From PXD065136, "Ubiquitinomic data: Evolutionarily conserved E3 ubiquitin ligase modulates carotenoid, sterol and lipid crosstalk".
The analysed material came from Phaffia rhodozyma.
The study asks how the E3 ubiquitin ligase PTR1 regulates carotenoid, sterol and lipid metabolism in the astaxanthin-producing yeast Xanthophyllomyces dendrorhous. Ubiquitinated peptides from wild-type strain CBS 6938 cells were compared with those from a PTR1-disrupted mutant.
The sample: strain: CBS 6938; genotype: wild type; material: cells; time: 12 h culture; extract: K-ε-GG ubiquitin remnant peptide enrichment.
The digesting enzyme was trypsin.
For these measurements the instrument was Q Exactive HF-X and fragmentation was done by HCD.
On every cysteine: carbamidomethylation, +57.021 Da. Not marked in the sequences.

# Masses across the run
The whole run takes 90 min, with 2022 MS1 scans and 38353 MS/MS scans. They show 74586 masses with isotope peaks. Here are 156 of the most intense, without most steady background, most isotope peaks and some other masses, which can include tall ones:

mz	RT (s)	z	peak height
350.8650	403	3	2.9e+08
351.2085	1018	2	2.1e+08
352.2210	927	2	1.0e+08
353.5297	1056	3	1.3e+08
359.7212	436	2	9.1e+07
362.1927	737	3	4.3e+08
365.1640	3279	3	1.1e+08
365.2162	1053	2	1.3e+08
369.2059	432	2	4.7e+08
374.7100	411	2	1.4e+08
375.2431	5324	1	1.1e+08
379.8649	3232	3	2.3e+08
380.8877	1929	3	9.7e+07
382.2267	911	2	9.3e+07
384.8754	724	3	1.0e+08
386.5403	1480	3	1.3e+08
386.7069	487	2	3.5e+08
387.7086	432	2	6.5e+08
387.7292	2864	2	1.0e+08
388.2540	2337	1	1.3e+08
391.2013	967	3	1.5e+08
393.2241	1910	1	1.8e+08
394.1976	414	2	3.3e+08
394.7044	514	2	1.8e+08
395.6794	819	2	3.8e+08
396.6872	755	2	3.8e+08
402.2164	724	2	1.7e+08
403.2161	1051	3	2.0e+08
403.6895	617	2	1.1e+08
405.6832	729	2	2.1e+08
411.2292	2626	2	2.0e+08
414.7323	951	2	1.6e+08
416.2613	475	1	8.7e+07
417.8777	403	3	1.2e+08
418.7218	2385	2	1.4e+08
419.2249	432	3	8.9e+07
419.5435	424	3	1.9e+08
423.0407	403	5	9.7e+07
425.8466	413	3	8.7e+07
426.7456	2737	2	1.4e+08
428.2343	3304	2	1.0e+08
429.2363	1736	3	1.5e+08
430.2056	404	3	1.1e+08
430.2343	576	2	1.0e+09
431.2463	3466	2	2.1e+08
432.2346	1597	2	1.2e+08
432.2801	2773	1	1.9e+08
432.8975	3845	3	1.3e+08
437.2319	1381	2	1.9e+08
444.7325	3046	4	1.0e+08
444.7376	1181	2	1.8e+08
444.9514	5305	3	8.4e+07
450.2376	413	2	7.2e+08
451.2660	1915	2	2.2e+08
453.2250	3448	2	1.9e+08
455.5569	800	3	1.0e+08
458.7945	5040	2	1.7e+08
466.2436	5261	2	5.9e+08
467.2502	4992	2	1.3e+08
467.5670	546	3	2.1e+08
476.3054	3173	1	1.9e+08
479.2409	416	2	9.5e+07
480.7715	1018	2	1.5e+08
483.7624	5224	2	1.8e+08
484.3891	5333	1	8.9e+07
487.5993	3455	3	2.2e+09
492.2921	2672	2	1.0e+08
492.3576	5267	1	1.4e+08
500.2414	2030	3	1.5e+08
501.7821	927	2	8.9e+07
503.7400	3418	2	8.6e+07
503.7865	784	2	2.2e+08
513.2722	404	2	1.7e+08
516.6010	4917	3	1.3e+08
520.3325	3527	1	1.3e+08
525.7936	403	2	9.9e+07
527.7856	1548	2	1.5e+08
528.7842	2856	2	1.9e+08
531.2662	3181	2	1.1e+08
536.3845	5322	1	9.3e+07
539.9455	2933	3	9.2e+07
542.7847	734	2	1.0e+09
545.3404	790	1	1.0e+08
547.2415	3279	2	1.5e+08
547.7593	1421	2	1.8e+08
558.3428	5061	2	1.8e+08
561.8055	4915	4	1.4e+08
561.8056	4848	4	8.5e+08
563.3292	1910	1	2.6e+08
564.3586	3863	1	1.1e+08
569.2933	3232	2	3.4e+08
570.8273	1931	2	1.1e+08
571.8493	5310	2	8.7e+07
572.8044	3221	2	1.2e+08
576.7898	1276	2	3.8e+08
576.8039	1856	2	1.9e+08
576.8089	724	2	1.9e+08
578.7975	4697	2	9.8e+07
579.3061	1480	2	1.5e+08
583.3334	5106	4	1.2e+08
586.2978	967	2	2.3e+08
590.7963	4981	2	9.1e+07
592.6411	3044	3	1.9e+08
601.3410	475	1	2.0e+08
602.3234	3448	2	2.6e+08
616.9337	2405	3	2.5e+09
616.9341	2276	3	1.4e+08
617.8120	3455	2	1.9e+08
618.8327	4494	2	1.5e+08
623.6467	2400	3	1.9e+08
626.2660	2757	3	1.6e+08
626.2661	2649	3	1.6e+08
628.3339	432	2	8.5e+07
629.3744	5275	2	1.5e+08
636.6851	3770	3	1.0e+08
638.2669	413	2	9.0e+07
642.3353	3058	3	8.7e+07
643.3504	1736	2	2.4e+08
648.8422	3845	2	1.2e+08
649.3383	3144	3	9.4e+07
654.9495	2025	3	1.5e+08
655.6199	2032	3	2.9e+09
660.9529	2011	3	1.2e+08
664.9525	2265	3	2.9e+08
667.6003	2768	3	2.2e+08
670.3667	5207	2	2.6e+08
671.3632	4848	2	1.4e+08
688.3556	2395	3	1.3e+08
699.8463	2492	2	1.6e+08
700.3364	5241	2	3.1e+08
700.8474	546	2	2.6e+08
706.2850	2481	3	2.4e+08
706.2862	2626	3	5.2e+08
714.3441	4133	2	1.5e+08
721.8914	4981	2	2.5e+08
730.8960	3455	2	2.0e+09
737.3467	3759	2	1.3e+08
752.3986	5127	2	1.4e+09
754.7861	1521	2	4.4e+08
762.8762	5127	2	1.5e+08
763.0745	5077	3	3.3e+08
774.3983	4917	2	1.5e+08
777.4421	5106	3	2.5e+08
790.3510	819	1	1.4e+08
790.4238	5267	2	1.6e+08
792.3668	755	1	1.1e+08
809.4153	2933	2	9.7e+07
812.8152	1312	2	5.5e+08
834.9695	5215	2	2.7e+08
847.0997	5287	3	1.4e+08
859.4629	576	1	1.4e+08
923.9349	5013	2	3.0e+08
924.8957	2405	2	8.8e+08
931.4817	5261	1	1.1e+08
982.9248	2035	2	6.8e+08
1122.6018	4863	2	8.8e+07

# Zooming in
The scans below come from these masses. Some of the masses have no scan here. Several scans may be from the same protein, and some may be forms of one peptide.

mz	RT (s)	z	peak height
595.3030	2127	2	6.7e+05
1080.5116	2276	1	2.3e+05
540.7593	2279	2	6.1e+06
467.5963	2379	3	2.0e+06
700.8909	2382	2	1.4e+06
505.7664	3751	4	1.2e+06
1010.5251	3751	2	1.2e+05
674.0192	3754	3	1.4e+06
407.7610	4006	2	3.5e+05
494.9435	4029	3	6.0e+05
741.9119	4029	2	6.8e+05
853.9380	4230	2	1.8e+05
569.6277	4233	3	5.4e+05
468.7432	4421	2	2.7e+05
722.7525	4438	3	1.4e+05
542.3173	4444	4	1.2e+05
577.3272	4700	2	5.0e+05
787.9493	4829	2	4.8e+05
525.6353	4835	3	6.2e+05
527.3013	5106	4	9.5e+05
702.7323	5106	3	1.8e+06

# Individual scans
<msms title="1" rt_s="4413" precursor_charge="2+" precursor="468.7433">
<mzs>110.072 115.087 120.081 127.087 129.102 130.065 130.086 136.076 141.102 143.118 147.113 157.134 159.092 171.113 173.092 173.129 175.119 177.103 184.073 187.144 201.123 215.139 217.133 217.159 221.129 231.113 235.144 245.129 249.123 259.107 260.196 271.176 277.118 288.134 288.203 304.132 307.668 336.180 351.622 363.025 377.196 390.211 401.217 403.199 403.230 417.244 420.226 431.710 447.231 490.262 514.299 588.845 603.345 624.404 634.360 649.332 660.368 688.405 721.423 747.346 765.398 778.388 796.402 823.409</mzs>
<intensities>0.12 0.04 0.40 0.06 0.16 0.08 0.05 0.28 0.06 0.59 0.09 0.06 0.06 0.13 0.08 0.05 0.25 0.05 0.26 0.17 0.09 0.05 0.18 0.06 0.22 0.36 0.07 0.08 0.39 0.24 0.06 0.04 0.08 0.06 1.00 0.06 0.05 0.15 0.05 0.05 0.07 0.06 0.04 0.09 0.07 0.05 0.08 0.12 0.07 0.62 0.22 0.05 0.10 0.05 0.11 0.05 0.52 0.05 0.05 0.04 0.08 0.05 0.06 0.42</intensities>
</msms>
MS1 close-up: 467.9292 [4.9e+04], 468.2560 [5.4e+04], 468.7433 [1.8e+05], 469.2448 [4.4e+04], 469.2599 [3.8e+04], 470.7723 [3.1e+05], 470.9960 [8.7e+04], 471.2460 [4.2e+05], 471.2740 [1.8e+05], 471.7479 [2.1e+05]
Leading candidate: EFGLSDLR
Posterior probability: 0.99
Protein: Branched-chain-amino-acid aminotransferase (A0A0F7SPC9, Phaffia rhodozyma)
Matched peaks:
- F immonium, 120.081
- y1, 175.119
- a2, 249.123
- b2-H2O, 259.107
- y2-NH3, 271.176
- b2, 277.118
- y2, 288.203
- y3, 403.230
- y4, 490.262
- y5, 603.345
- y6, 660.368

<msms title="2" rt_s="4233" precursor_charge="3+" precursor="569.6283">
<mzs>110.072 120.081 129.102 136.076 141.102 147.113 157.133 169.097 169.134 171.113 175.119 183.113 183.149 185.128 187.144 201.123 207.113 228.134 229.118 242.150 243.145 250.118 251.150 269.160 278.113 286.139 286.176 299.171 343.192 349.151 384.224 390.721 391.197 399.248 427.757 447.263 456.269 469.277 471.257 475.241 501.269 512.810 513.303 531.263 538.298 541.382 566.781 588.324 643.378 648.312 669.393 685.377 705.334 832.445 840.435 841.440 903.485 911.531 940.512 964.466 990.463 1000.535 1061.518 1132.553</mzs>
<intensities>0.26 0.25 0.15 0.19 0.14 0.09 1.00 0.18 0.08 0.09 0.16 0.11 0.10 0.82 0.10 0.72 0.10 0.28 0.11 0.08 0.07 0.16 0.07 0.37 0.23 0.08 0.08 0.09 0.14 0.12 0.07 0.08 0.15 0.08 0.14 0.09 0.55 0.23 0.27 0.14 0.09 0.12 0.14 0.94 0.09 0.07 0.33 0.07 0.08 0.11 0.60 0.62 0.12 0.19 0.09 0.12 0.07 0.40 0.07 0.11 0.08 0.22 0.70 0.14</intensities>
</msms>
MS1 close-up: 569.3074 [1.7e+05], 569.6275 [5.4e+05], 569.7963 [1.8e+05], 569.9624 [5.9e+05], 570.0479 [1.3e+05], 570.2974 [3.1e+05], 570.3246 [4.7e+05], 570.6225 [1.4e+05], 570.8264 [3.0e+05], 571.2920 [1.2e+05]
Leading candidate: LALNYAPCFRPQEK
Posterior probability: 0.99
Protein: Branched-chain-amino-acid aminotransferase (A0A0F7SPC9, Phaffia rhodozyma)
Matched peaks:
- F immonium, 120.081
- y1-H2O, 129.102
- Y immonium, 136.076
- y1, 147.113
- a2, 157.133
- b2, 185.128
- ALN internal, 299.171
- NYA internal, 349.151
- LNY internal, 391.197
- y4, 501.269
- y8++, 531.263
- y9++, 566.781
- y10++, 648.312
- y11++, 705.334
- y7, 964.466
- y8, 1061.518
- y9, 1132.553

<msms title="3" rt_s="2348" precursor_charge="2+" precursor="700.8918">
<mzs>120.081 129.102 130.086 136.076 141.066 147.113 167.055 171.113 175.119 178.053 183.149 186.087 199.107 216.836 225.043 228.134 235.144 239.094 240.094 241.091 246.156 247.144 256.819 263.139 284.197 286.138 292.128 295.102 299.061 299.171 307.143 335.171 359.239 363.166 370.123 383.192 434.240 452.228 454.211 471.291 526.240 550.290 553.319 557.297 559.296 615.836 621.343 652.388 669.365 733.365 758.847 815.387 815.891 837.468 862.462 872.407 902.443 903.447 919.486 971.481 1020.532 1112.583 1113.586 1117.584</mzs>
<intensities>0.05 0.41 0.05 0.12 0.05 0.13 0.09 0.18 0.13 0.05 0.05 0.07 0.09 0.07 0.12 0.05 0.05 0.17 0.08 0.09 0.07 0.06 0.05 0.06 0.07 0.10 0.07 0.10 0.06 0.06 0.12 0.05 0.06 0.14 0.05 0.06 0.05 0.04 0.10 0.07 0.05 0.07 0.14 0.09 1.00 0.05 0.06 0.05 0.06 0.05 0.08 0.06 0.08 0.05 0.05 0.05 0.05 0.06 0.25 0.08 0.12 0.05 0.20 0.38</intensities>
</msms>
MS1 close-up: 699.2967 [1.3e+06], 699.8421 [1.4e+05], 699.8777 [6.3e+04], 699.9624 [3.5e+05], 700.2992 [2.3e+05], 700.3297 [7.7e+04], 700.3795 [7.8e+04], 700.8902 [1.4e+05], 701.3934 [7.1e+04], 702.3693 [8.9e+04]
Leading candidate: IGLPTGSESK(gg)AVK
Posterior probability: 0.99
Protein: Branched-chain-amino-acid aminotransferase (A0A0F7SPC9, Phaffia rhodozyma)
Matched peaks:
- y1-H2O, 129.102
- y1-NH3, 130.086
- y1, 147.113
- b2, 171.113
- b3, 284.197
- y10-H2O++, 550.290
- y10++, 559.296
- y11++, 615.836
- y7, 862.462
- y8, 919.486
- y9, 1020.532
- y10, 1117.584

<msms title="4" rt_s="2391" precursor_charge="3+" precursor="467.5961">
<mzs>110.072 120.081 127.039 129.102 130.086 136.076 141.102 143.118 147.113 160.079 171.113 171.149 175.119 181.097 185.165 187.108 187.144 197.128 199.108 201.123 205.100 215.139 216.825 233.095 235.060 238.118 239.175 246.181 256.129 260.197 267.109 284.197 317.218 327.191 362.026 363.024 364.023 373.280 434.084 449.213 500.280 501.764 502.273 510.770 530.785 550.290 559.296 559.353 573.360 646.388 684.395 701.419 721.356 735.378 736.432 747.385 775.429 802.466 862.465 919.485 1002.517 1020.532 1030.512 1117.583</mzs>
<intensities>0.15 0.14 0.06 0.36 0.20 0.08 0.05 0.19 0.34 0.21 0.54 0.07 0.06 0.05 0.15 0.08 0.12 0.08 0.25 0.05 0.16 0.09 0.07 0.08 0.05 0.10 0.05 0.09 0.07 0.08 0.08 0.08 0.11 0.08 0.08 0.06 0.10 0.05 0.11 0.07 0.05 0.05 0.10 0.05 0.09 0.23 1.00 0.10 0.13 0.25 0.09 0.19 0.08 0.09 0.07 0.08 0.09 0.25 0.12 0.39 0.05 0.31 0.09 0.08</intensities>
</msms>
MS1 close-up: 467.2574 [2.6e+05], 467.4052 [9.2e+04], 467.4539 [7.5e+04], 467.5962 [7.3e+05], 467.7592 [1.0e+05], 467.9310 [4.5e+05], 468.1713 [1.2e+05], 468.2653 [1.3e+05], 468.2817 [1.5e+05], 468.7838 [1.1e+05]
The same neutral mass as scan 3, at another charge. The peaks in common include that scan's b2, b3, y1, y7, y8, y9, y10 and y10++.
Leading candidate: IGLPTGSESK(gg)AVK
Posterior probability: 0.99
Protein: Branched-chain-amino-acid aminotransferase (A0A0F7SPC9, Phaffia rhodozyma)
Matched peaks:
- y1-H2O, 129.102
- y1-NH3, 130.086
- a2, 143.118
- y1, 147.113
- b2, 171.113
- PT-H2O internal, 181.097
- PT internal, 199.108
- PTG-H2O internal, 238.118
- y2, 246.181
- PTG internal, 256.129
- b3, 284.197
- y3, 317.218
- SK(gg)AV internal, 500.280
- y9-H2O++, 501.764
- y9++, 510.770
- y10-H2O++, 550.290
- y10++, 559.296
- y4, 559.353
- y5, 646.388
- y6, 775.429
- y7, 862.465
- y8, 919.485
- y9-H2O, 1002.517
- y9, 1020.532
- y10, 1117.583

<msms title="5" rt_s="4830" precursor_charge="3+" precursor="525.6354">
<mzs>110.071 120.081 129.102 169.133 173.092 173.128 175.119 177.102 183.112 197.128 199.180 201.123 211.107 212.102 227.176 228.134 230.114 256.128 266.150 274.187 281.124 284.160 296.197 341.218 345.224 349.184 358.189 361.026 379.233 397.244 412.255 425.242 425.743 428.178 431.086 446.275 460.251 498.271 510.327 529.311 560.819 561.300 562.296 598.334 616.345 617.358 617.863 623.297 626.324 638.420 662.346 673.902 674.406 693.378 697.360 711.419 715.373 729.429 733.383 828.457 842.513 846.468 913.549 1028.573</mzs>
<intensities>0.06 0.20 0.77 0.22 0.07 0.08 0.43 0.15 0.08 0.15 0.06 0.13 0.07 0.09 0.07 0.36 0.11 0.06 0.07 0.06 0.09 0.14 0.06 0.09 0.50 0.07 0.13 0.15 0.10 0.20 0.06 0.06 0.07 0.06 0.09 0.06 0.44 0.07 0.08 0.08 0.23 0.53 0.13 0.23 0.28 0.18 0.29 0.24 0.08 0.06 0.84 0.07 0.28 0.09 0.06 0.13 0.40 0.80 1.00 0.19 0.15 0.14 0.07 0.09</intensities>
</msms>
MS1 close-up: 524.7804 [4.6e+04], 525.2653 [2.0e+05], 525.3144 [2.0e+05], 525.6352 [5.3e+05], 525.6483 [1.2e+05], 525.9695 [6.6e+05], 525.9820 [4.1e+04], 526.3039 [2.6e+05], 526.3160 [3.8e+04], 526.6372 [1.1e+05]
Leading candidate: GFKPVSLLATTDAVR
Posterior probability: 0.99
Protein: Branched-chain-amino-acid aminotransferase (A0A0F7SPC9, Phaffia rhodozyma)
Matched peaks:
- F immonium, 120.081
- PV-CO internal, 169.133
- AT internal, 173.092
- SL-CO internal, 173.128
- y1, 175.119
- a2, 177.102
- SL-H2O internal, 183.112
- PV internal, 197.128
- LL-CO internal, 199.180
- SL internal, 201.123
- LL internal, 227.176
- PVS-H2O internal, 266.150
- y2, 274.187
- PVS internal, 284.160
- y3, 345.224
- y7-H2O++, 358.189
- PVSL internal, 397.244
- KPVS internal, 412.255
- y4, 460.251
- PVSLL internal, 510.327
- b5, 529.311
- y5, 561.300
- b6-H2O, 598.334
- b6, 616.345
- y6, 662.346
- b7-H2O, 711.419
- y7-H2O, 715.373
- b7, 729.429
- y7, 733.383
- y8-H2O, 828.457
- b8, 842.513
- y8, 846.468
- b9, 913.549
- y10-H2O, 1028.573

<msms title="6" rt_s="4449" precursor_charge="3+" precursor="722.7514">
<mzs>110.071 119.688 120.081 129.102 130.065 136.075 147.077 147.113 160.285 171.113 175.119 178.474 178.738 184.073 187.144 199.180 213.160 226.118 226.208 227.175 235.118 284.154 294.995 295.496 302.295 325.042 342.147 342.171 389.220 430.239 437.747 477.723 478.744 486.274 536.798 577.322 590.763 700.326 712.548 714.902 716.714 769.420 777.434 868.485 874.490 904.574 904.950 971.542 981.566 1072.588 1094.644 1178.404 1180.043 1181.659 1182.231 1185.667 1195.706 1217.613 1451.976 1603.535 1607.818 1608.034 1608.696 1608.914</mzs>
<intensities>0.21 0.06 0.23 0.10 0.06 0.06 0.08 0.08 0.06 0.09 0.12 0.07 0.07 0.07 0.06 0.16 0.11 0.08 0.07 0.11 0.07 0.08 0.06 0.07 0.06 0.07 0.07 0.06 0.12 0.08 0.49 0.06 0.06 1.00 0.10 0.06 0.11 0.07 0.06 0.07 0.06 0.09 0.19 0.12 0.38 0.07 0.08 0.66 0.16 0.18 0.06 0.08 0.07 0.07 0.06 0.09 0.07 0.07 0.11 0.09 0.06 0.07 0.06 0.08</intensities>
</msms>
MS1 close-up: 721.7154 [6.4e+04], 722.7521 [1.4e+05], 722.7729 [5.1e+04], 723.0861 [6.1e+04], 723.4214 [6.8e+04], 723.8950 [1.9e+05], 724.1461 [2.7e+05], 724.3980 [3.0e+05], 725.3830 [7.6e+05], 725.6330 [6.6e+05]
Leading candidate: SPQTK(gg)LVLITPPPIHGPTR
Posterior probability: 0.99
Protein: Isoamyl acetate-hydrolyzing esterase (A0A0F7SHL5, Phaffia rhodozyma)
Matched peaks:
- H immonium, 110.071
- y1, 175.119
- LI-CO internal, 199.180
- LV internal, 213.160
- PQ internal, 226.118
- LI internal, 227.175
- y5++, 284.154
- y7++, 389.220
- y4, 430.239
- y8++, 437.747
- y9++, 486.274
- y10++, 536.798
- b6, 769.420
- y7, 777.434
- b7, 868.485
- y8, 874.490
- y9, 971.542
- b8, 981.566
- y10, 1072.588
- b9, 1094.644
- y11, 1185.667
- b10, 1195.706

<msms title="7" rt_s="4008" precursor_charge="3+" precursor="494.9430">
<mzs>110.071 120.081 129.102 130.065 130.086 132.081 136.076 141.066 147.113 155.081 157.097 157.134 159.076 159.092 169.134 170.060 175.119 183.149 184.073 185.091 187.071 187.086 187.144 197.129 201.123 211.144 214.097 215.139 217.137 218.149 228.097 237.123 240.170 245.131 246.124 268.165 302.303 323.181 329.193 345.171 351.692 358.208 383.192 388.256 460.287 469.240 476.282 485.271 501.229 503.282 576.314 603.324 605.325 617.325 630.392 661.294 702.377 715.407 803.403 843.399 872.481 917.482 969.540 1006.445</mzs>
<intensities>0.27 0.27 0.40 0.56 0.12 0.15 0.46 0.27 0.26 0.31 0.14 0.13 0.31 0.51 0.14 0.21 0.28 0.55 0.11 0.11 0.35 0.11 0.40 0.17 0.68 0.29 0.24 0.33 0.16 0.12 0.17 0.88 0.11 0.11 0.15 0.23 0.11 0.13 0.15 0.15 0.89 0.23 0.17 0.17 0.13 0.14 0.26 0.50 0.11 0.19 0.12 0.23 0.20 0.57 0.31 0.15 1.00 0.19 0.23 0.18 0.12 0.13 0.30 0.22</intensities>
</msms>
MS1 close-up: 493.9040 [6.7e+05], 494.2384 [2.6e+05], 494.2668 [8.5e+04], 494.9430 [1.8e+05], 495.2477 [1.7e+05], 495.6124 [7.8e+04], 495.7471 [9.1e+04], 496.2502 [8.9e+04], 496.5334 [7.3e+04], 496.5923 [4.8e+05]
Leading candidate: GEITLPGLPEK(gg)SK
Posterior probability: 0.99
Protein: Branched-chain-amino-acid aminotransferase (A0A0F7SPC9, Phaffia rhodozyma)
Matched peaks:
- y1-H2O, 129.102
- y1-NH3, 130.086
- y1, 147.113
- a2, 159.076
- b2, 187.071
- LPG internal, 268.165
- y5++, 351.692
- b4-H2O, 383.192
- PEK(gg) internal, 469.240
- y3, 476.282
- y8++, 485.271
- y4, 605.325
- y5, 702.377
- y7, 872.481
- y8, 969.540

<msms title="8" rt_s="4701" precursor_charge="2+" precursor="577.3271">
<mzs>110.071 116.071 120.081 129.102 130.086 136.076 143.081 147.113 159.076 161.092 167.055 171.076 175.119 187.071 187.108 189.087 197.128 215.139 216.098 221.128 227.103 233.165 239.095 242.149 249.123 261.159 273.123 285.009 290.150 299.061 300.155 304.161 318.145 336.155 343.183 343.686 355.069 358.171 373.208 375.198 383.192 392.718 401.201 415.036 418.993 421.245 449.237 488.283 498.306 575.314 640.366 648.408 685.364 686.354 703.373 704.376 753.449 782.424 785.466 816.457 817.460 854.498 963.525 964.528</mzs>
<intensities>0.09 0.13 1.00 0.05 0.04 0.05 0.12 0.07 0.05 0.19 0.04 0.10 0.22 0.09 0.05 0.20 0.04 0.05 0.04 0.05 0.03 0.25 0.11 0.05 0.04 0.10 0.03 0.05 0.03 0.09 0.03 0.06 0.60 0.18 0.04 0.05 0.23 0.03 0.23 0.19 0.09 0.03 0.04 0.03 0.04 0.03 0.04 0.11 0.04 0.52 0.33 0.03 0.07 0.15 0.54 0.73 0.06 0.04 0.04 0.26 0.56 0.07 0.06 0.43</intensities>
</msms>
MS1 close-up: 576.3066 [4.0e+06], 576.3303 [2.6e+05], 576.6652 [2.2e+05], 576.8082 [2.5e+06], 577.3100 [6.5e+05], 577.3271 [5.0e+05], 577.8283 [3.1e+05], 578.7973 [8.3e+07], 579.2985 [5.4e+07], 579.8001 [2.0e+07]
Against scan 7, the neutral mass is about 329.17 Da lighter. The peaks in common include that scan's b2 and y1. Shifted by that mass: that scan's y5 to 373.208 (y3 here), y8 to 640.366 (y6 here).
Leading candidate: GEITLPGLPEK
Posterior probability: 0.90
Protein: Branched-chain-amino-acid aminotransferase (A0A0F7SPC9, Phaffia rhodozyma)
Matched peaks:
- y1-H2O, 129.102
- y1-NH3, 130.086
- y1, 147.113
- a2, 159.076
- b2, 187.071
- b3, 300.155
- y3, 373.208
- b4-H2O, 383.192
- b4, 401.201
- y6, 640.366
- y7, 753.449
- y8, 854.498
Probably co-isolated: STFLQSIAER (2+), giving y1 175.119, b2 189.087, y2 304.161, b3 336.155, y3 375.198, b4 449.237, y4 488.283, y5 575.314, y6 703.373, y7 816.457, y8 963.525

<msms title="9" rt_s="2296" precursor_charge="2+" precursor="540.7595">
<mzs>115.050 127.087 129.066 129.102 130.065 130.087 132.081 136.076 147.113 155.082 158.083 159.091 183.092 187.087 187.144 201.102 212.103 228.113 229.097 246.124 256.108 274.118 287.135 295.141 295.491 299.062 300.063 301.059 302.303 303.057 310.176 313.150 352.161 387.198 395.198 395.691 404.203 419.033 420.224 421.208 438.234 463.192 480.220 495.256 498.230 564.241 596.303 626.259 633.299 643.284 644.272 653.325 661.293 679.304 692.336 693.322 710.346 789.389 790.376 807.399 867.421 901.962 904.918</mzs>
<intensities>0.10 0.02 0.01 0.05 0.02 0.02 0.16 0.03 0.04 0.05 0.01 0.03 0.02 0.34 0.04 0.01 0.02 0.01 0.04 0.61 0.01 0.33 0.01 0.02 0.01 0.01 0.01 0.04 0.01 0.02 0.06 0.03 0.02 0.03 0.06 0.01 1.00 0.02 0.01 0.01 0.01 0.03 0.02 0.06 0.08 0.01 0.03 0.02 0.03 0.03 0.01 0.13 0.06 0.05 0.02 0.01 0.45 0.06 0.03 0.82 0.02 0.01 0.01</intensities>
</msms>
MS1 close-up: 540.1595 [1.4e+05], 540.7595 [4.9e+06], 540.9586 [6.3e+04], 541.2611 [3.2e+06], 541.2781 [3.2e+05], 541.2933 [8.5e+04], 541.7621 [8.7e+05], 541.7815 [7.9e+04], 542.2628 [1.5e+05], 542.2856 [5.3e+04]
Leading candidate: SWPGGTGQYK
Posterior probability: 0.99
Protein: Branched-chain-amino-acid aminotransferase (A0A0F7SPC9, Phaffia rhodozyma)
Matched peaks:
- GG internal, 115.050
- PG-CO internal, 127.087
- y1-H2O, 129.102
- y1-NH3, 130.087
- Y immonium, 136.076
- y1, 147.113
- PG internal, 155.082
- W immonium, 159.091
- PGG internal, 212.103
- a2, 246.124
- b2-H2O, 256.108
- b2, 274.118
- TGQ internal, 287.135
- y2, 310.176
- PGGT internal, 313.150
- y8-H2O++, 395.198
- y8-NH3++, 395.691
- y8++, 404.203
- y3-H2O, 420.224
- y3-NH3, 421.208
- y3, 438.234
- y4, 495.256
- PGGTGQ internal, 498.230
- y5, 596.303
- b7, 643.284
- y6, 653.325
- y7-H2O, 692.336
- y7-NH3, 693.322
- y7, 710.346
- y8-H2O, 789.389
- y8-NH3, 790.376
- y8, 807.399

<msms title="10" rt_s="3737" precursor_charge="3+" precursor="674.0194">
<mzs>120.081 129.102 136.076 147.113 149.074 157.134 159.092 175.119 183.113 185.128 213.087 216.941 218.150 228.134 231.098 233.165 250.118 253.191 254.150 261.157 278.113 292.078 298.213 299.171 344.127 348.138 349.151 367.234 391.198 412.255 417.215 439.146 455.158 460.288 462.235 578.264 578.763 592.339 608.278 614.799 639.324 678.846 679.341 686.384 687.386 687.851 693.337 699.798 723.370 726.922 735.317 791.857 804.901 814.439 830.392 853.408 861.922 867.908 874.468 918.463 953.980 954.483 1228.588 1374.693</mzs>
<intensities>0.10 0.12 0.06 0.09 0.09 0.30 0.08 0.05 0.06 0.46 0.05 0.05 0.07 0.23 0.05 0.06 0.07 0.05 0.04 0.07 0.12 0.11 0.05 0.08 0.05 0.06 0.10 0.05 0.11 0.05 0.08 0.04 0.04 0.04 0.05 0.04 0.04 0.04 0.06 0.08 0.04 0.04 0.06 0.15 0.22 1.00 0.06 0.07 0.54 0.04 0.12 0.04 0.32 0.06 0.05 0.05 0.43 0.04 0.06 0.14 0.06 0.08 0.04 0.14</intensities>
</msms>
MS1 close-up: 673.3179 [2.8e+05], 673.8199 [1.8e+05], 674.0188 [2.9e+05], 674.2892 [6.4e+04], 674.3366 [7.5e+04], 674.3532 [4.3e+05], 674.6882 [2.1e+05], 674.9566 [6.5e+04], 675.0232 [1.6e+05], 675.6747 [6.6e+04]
Against scan 2, this peptide measures about 313.17 Da heavier. The peaks in common include scan 2's b2 and y1. Shifted by that mass, divided by the ion's charge: scan 2's y4 to 814.439 (y6 here), y8 to 1374.693 (y10 here), y8++ to 687.851 (y10++ here), y9++ to 723.370 (y11++ here), y10++ to 804.901 (y12++ here).
Leading candidate: LALNYAPCFRPQEK(gg)AK
Posterior probability: 0.98
Protein: Branched-chain-amino-acid aminotransferase (A0A0F7SPC9, Phaffia rhodozyma)
Matched peaks:
- F immonium, 120.081
- y1-H2O, 129.102
- Y immonium, 136.076
- y1, 147.113
- a2, 157.134
- b2, 185.128
- y2, 218.150
- LN internal, 228.134
- NY-CO internal, 250.118
- NY internal, 278.113
- b3, 298.213
- ALN internal, 299.171
- NYA internal, 349.151
- LNY internal, 391.198
- b4, 412.255
- y3, 460.288
- ALNY internal, 462.235
- y9++, 639.324
- y10-H2O++, 678.846
- y10-NH3++, 679.341
- y10++, 687.851
- y11++, 723.370
- y12++, 804.901
- y6, 814.439
- y13-NH3++, 853.408
- y13++, 861.922
- y14++, 918.463
- y15++, 953.980
- y15++ isotope, 954.483
- y10, 1374.693

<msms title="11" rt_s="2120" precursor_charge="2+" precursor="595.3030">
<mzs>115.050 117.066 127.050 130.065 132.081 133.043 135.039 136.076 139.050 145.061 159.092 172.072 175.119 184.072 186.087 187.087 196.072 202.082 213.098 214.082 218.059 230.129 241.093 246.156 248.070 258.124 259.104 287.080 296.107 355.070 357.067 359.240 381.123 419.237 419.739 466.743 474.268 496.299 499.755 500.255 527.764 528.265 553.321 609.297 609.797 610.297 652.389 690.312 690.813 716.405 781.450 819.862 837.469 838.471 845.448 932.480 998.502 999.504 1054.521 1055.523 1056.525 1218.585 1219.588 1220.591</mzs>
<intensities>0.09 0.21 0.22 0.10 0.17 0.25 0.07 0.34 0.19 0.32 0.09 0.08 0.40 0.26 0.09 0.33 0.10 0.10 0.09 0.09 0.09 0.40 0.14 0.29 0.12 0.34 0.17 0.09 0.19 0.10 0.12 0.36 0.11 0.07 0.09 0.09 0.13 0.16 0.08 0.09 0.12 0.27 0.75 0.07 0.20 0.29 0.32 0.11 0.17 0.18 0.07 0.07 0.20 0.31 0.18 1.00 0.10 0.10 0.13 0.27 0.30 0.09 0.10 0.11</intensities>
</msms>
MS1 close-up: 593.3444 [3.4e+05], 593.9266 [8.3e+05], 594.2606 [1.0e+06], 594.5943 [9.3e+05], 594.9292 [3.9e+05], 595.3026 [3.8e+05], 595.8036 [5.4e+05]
Leading candidate: AWSEK(gg)DALR
Posterior probability: 0.99
Protein: Branched-chain-amino-acid aminotransferase (A0A0F7SPC9, Phaffia rhodozyma)
Matched peaks:
- W immonium, 159.092
- y1, 175.119
- a2, 230.129
- b2, 258.124
- y3, 359.240
- y7++, 466.743
- y4, 474.268
- y5, 716.405
- y6, 845.448
- y7, 932.480

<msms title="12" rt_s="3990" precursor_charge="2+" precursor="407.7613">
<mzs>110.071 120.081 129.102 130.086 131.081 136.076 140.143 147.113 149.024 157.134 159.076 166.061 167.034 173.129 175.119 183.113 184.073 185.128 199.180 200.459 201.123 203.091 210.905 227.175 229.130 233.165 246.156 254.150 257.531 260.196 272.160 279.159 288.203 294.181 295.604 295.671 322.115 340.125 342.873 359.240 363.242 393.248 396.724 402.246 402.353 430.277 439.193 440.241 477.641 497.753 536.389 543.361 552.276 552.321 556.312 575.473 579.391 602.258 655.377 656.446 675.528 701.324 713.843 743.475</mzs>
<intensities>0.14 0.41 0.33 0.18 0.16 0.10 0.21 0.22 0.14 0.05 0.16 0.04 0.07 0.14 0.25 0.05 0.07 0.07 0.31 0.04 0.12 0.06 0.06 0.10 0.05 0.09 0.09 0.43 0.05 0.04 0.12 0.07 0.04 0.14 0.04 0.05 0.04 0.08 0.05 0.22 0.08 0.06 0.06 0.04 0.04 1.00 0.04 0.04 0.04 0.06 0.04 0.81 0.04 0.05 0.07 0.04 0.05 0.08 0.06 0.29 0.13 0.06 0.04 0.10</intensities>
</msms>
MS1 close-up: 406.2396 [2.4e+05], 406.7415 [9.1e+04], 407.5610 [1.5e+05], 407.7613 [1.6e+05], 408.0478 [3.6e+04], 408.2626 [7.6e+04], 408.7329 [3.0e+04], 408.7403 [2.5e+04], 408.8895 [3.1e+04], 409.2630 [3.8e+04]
Leading candidate: ASLLALAR
Posterior probability: 0.99
Protein: Branched-chain-amino-acid aminotransferase (A0A0F7SPC9, Phaffia rhodozyma)
Matched peaks:
- a2, 131.081
- LA-CO internal, 157.134
- b2, 159.076
- SL-CO internal, 173.129
- y1, 175.119
- SL-H2O internal, 183.113
- LA internal, 185.128
- LL-CO internal, 199.180
- SL internal, 201.123
- LL internal, 227.175
- y2-NH3, 229.130
- y2, 246.156
- b3-H2O, 254.150
- b3, 272.160
- y3, 359.240
- y4, 430.277
- y5, 543.361
- y6, 656.446
- y7, 743.475

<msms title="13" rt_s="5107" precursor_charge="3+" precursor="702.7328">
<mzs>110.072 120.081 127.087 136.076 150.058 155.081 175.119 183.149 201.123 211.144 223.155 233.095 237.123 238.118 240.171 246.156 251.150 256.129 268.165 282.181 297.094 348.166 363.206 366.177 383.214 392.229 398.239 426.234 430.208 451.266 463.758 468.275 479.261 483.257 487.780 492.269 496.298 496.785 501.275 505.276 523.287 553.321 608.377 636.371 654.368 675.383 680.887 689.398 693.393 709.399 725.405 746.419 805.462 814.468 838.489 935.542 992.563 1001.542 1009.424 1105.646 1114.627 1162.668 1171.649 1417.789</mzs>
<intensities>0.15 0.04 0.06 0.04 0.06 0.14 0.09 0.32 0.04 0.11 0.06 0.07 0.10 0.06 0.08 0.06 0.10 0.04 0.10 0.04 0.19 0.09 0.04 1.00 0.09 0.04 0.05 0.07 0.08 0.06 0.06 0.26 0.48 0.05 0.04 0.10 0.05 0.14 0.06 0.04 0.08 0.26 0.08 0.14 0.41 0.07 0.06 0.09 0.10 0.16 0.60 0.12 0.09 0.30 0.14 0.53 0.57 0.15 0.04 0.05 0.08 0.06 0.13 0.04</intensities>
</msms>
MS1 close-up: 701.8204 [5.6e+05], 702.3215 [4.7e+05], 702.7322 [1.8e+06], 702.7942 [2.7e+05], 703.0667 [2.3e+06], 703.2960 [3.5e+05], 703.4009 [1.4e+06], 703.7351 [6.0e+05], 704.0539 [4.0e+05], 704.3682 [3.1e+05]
Leading candidate: DIHIPIGPTGLGPIATGLHAR
Posterior probability: 0.99
Protein: Branched-chain-amino-acid aminotransferase (A0A0F7SPC9, Phaffia rhodozyma)
Matched peaks:
- H immonium, 110.072
- GP-CO internal, 127.087
- GP internal, 155.081
- y1, 175.119
- IP-CO internal, 183.149
- a2, 201.123
- IP internal, 211.144
- IH-CO internal, 223.155
- GPT-H2O internal, 238.118
- y2, 246.156
- IH internal, 251.150
- GPT internal, 256.129
- PIG internal, 268.165
- PIA internal, 282.181
- b3-H2O, 348.166
- y7++, 363.206
- b3, 366.177
- y3, 383.214
- PTGLG internal, 426.234
- a4, 451.266
- b9-H2O++, 463.758
- y9++, 468.275
- b4, 479.261
- y10-H2O++, 487.780
- b10-H2O++, 492.269
- y4, 496.298
- y10++, 496.785
- b10++, 501.275
- PIGPTG internal, 523.287
- y5, 553.321
- y6, 654.368
- y14++, 680.887
- b6, 689.398
- y15++, 709.399
- y7, 725.405
- b7, 746.419
- y17-H2O++, 805.462
- y17++, 814.468
- y8, 838.489
- y9, 935.542
- y10, 992.563
- b10, 1001.542
- y11, 1105.646
- b11, 1114.627
- y12, 1162.668
- b12, 1171.649
- y15, 1417.789

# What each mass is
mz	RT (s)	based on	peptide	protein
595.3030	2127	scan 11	AWSEK(gg)DALR	Branched-chain-amino-acid aminotransferase (A0A0F7SPC9)
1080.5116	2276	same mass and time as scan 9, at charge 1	SWPGGTGQYK	Branched-chain-amino-acid aminotransferase (A0A0F7SPC9)
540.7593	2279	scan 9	SWPGGTGQYK	Branched-chain-amino-acid aminotransferase (A0A0F7SPC9)
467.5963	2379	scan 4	IGLPTGSESK(gg)AVK	Branched-chain-amino-acid aminotransferase (A0A0F7SPC9)
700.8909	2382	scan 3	IGLPTGSESK(gg)AVK	Branched-chain-amino-acid aminotransferase (A0A0F7SPC9)
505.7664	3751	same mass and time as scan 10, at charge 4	LALNYAPCFRPQEK(gg)AK	Branched-chain-amino-acid aminotransferase (A0A0F7SPC9)
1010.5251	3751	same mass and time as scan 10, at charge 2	LALNYAPCFRPQEK(gg)AK	Branched-chain-amino-acid aminotransferase (A0A0F7SPC9)
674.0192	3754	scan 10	LALNYAPCFRPQEK(gg)AK	Branched-chain-amino-acid aminotransferase (A0A0F7SPC9)
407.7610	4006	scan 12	ASLLALAR	Branched-chain-amino-acid aminotransferase (A0A0F7SPC9)
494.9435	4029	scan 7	GEITLPGLPEK(gg)SK	Branched-chain-amino-acid aminotransferase (A0A0F7SPC9)
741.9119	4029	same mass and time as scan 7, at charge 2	GEITLPGLPEK(gg)SK	Branched-chain-amino-acid aminotransferase (A0A0F7SPC9)
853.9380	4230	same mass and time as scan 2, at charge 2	LALNYAPCFRPQEK	Branched-chain-amino-acid aminotransferase (A0A0F7SPC9)
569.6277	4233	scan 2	LALNYAPCFRPQEK	Branched-chain-amino-acid aminotransferase (A0A0F7SPC9)
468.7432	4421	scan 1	EFGLSDLR	Branched-chain-amino-acid aminotransferase (A0A0F7SPC9)
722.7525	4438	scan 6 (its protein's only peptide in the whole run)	SPQTK(gg)LVLITPPPIHGPTR	Isoamyl acetate-hydrolyzing esterase (A0A0F7SHL5) (rests on one peptide)
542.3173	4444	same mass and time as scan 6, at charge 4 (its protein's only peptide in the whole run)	SPQTK(gg)LVLITPPPIHGPTR	Isoamyl acetate-hydrolyzing esterase (A0A0F7SHL5) (rests on one peptide)
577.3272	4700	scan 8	GEITLPGLPEK	Branched-chain-amino-acid aminotransferase (A0A0F7SPC9)
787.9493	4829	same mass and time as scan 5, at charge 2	GFKPVSLLATTDAVR	Branched-chain-amino-acid aminotransferase (A0A0F7SPC9)
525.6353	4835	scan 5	GFKPVSLLATTDAVR	Branched-chain-amino-acid aminotransferase (A0A0F7SPC9)
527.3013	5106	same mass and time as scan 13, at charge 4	DIHIPIGPTGLGPIATGLHAR	Branched-chain-amino-acid aminotransferase (A0A0F7SPC9)
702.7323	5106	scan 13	DIHIPIGPTGLGPIATGLHAR	Branched-chain-amino-acid aminotransferase (A0A0F7SPC9)

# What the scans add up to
- Scans 1, 2, 3, 4, 5, 7, 8, 9, 10, 11, 12 and 13: 11 peptides of Branched-chain-amino-acid aminotransferase (A0A0F7SPC9, Phaffia rhodozyma). These scans cover residues 182-222, 274-281, 286-298, 305-321 and 338-371 of its 392 residues.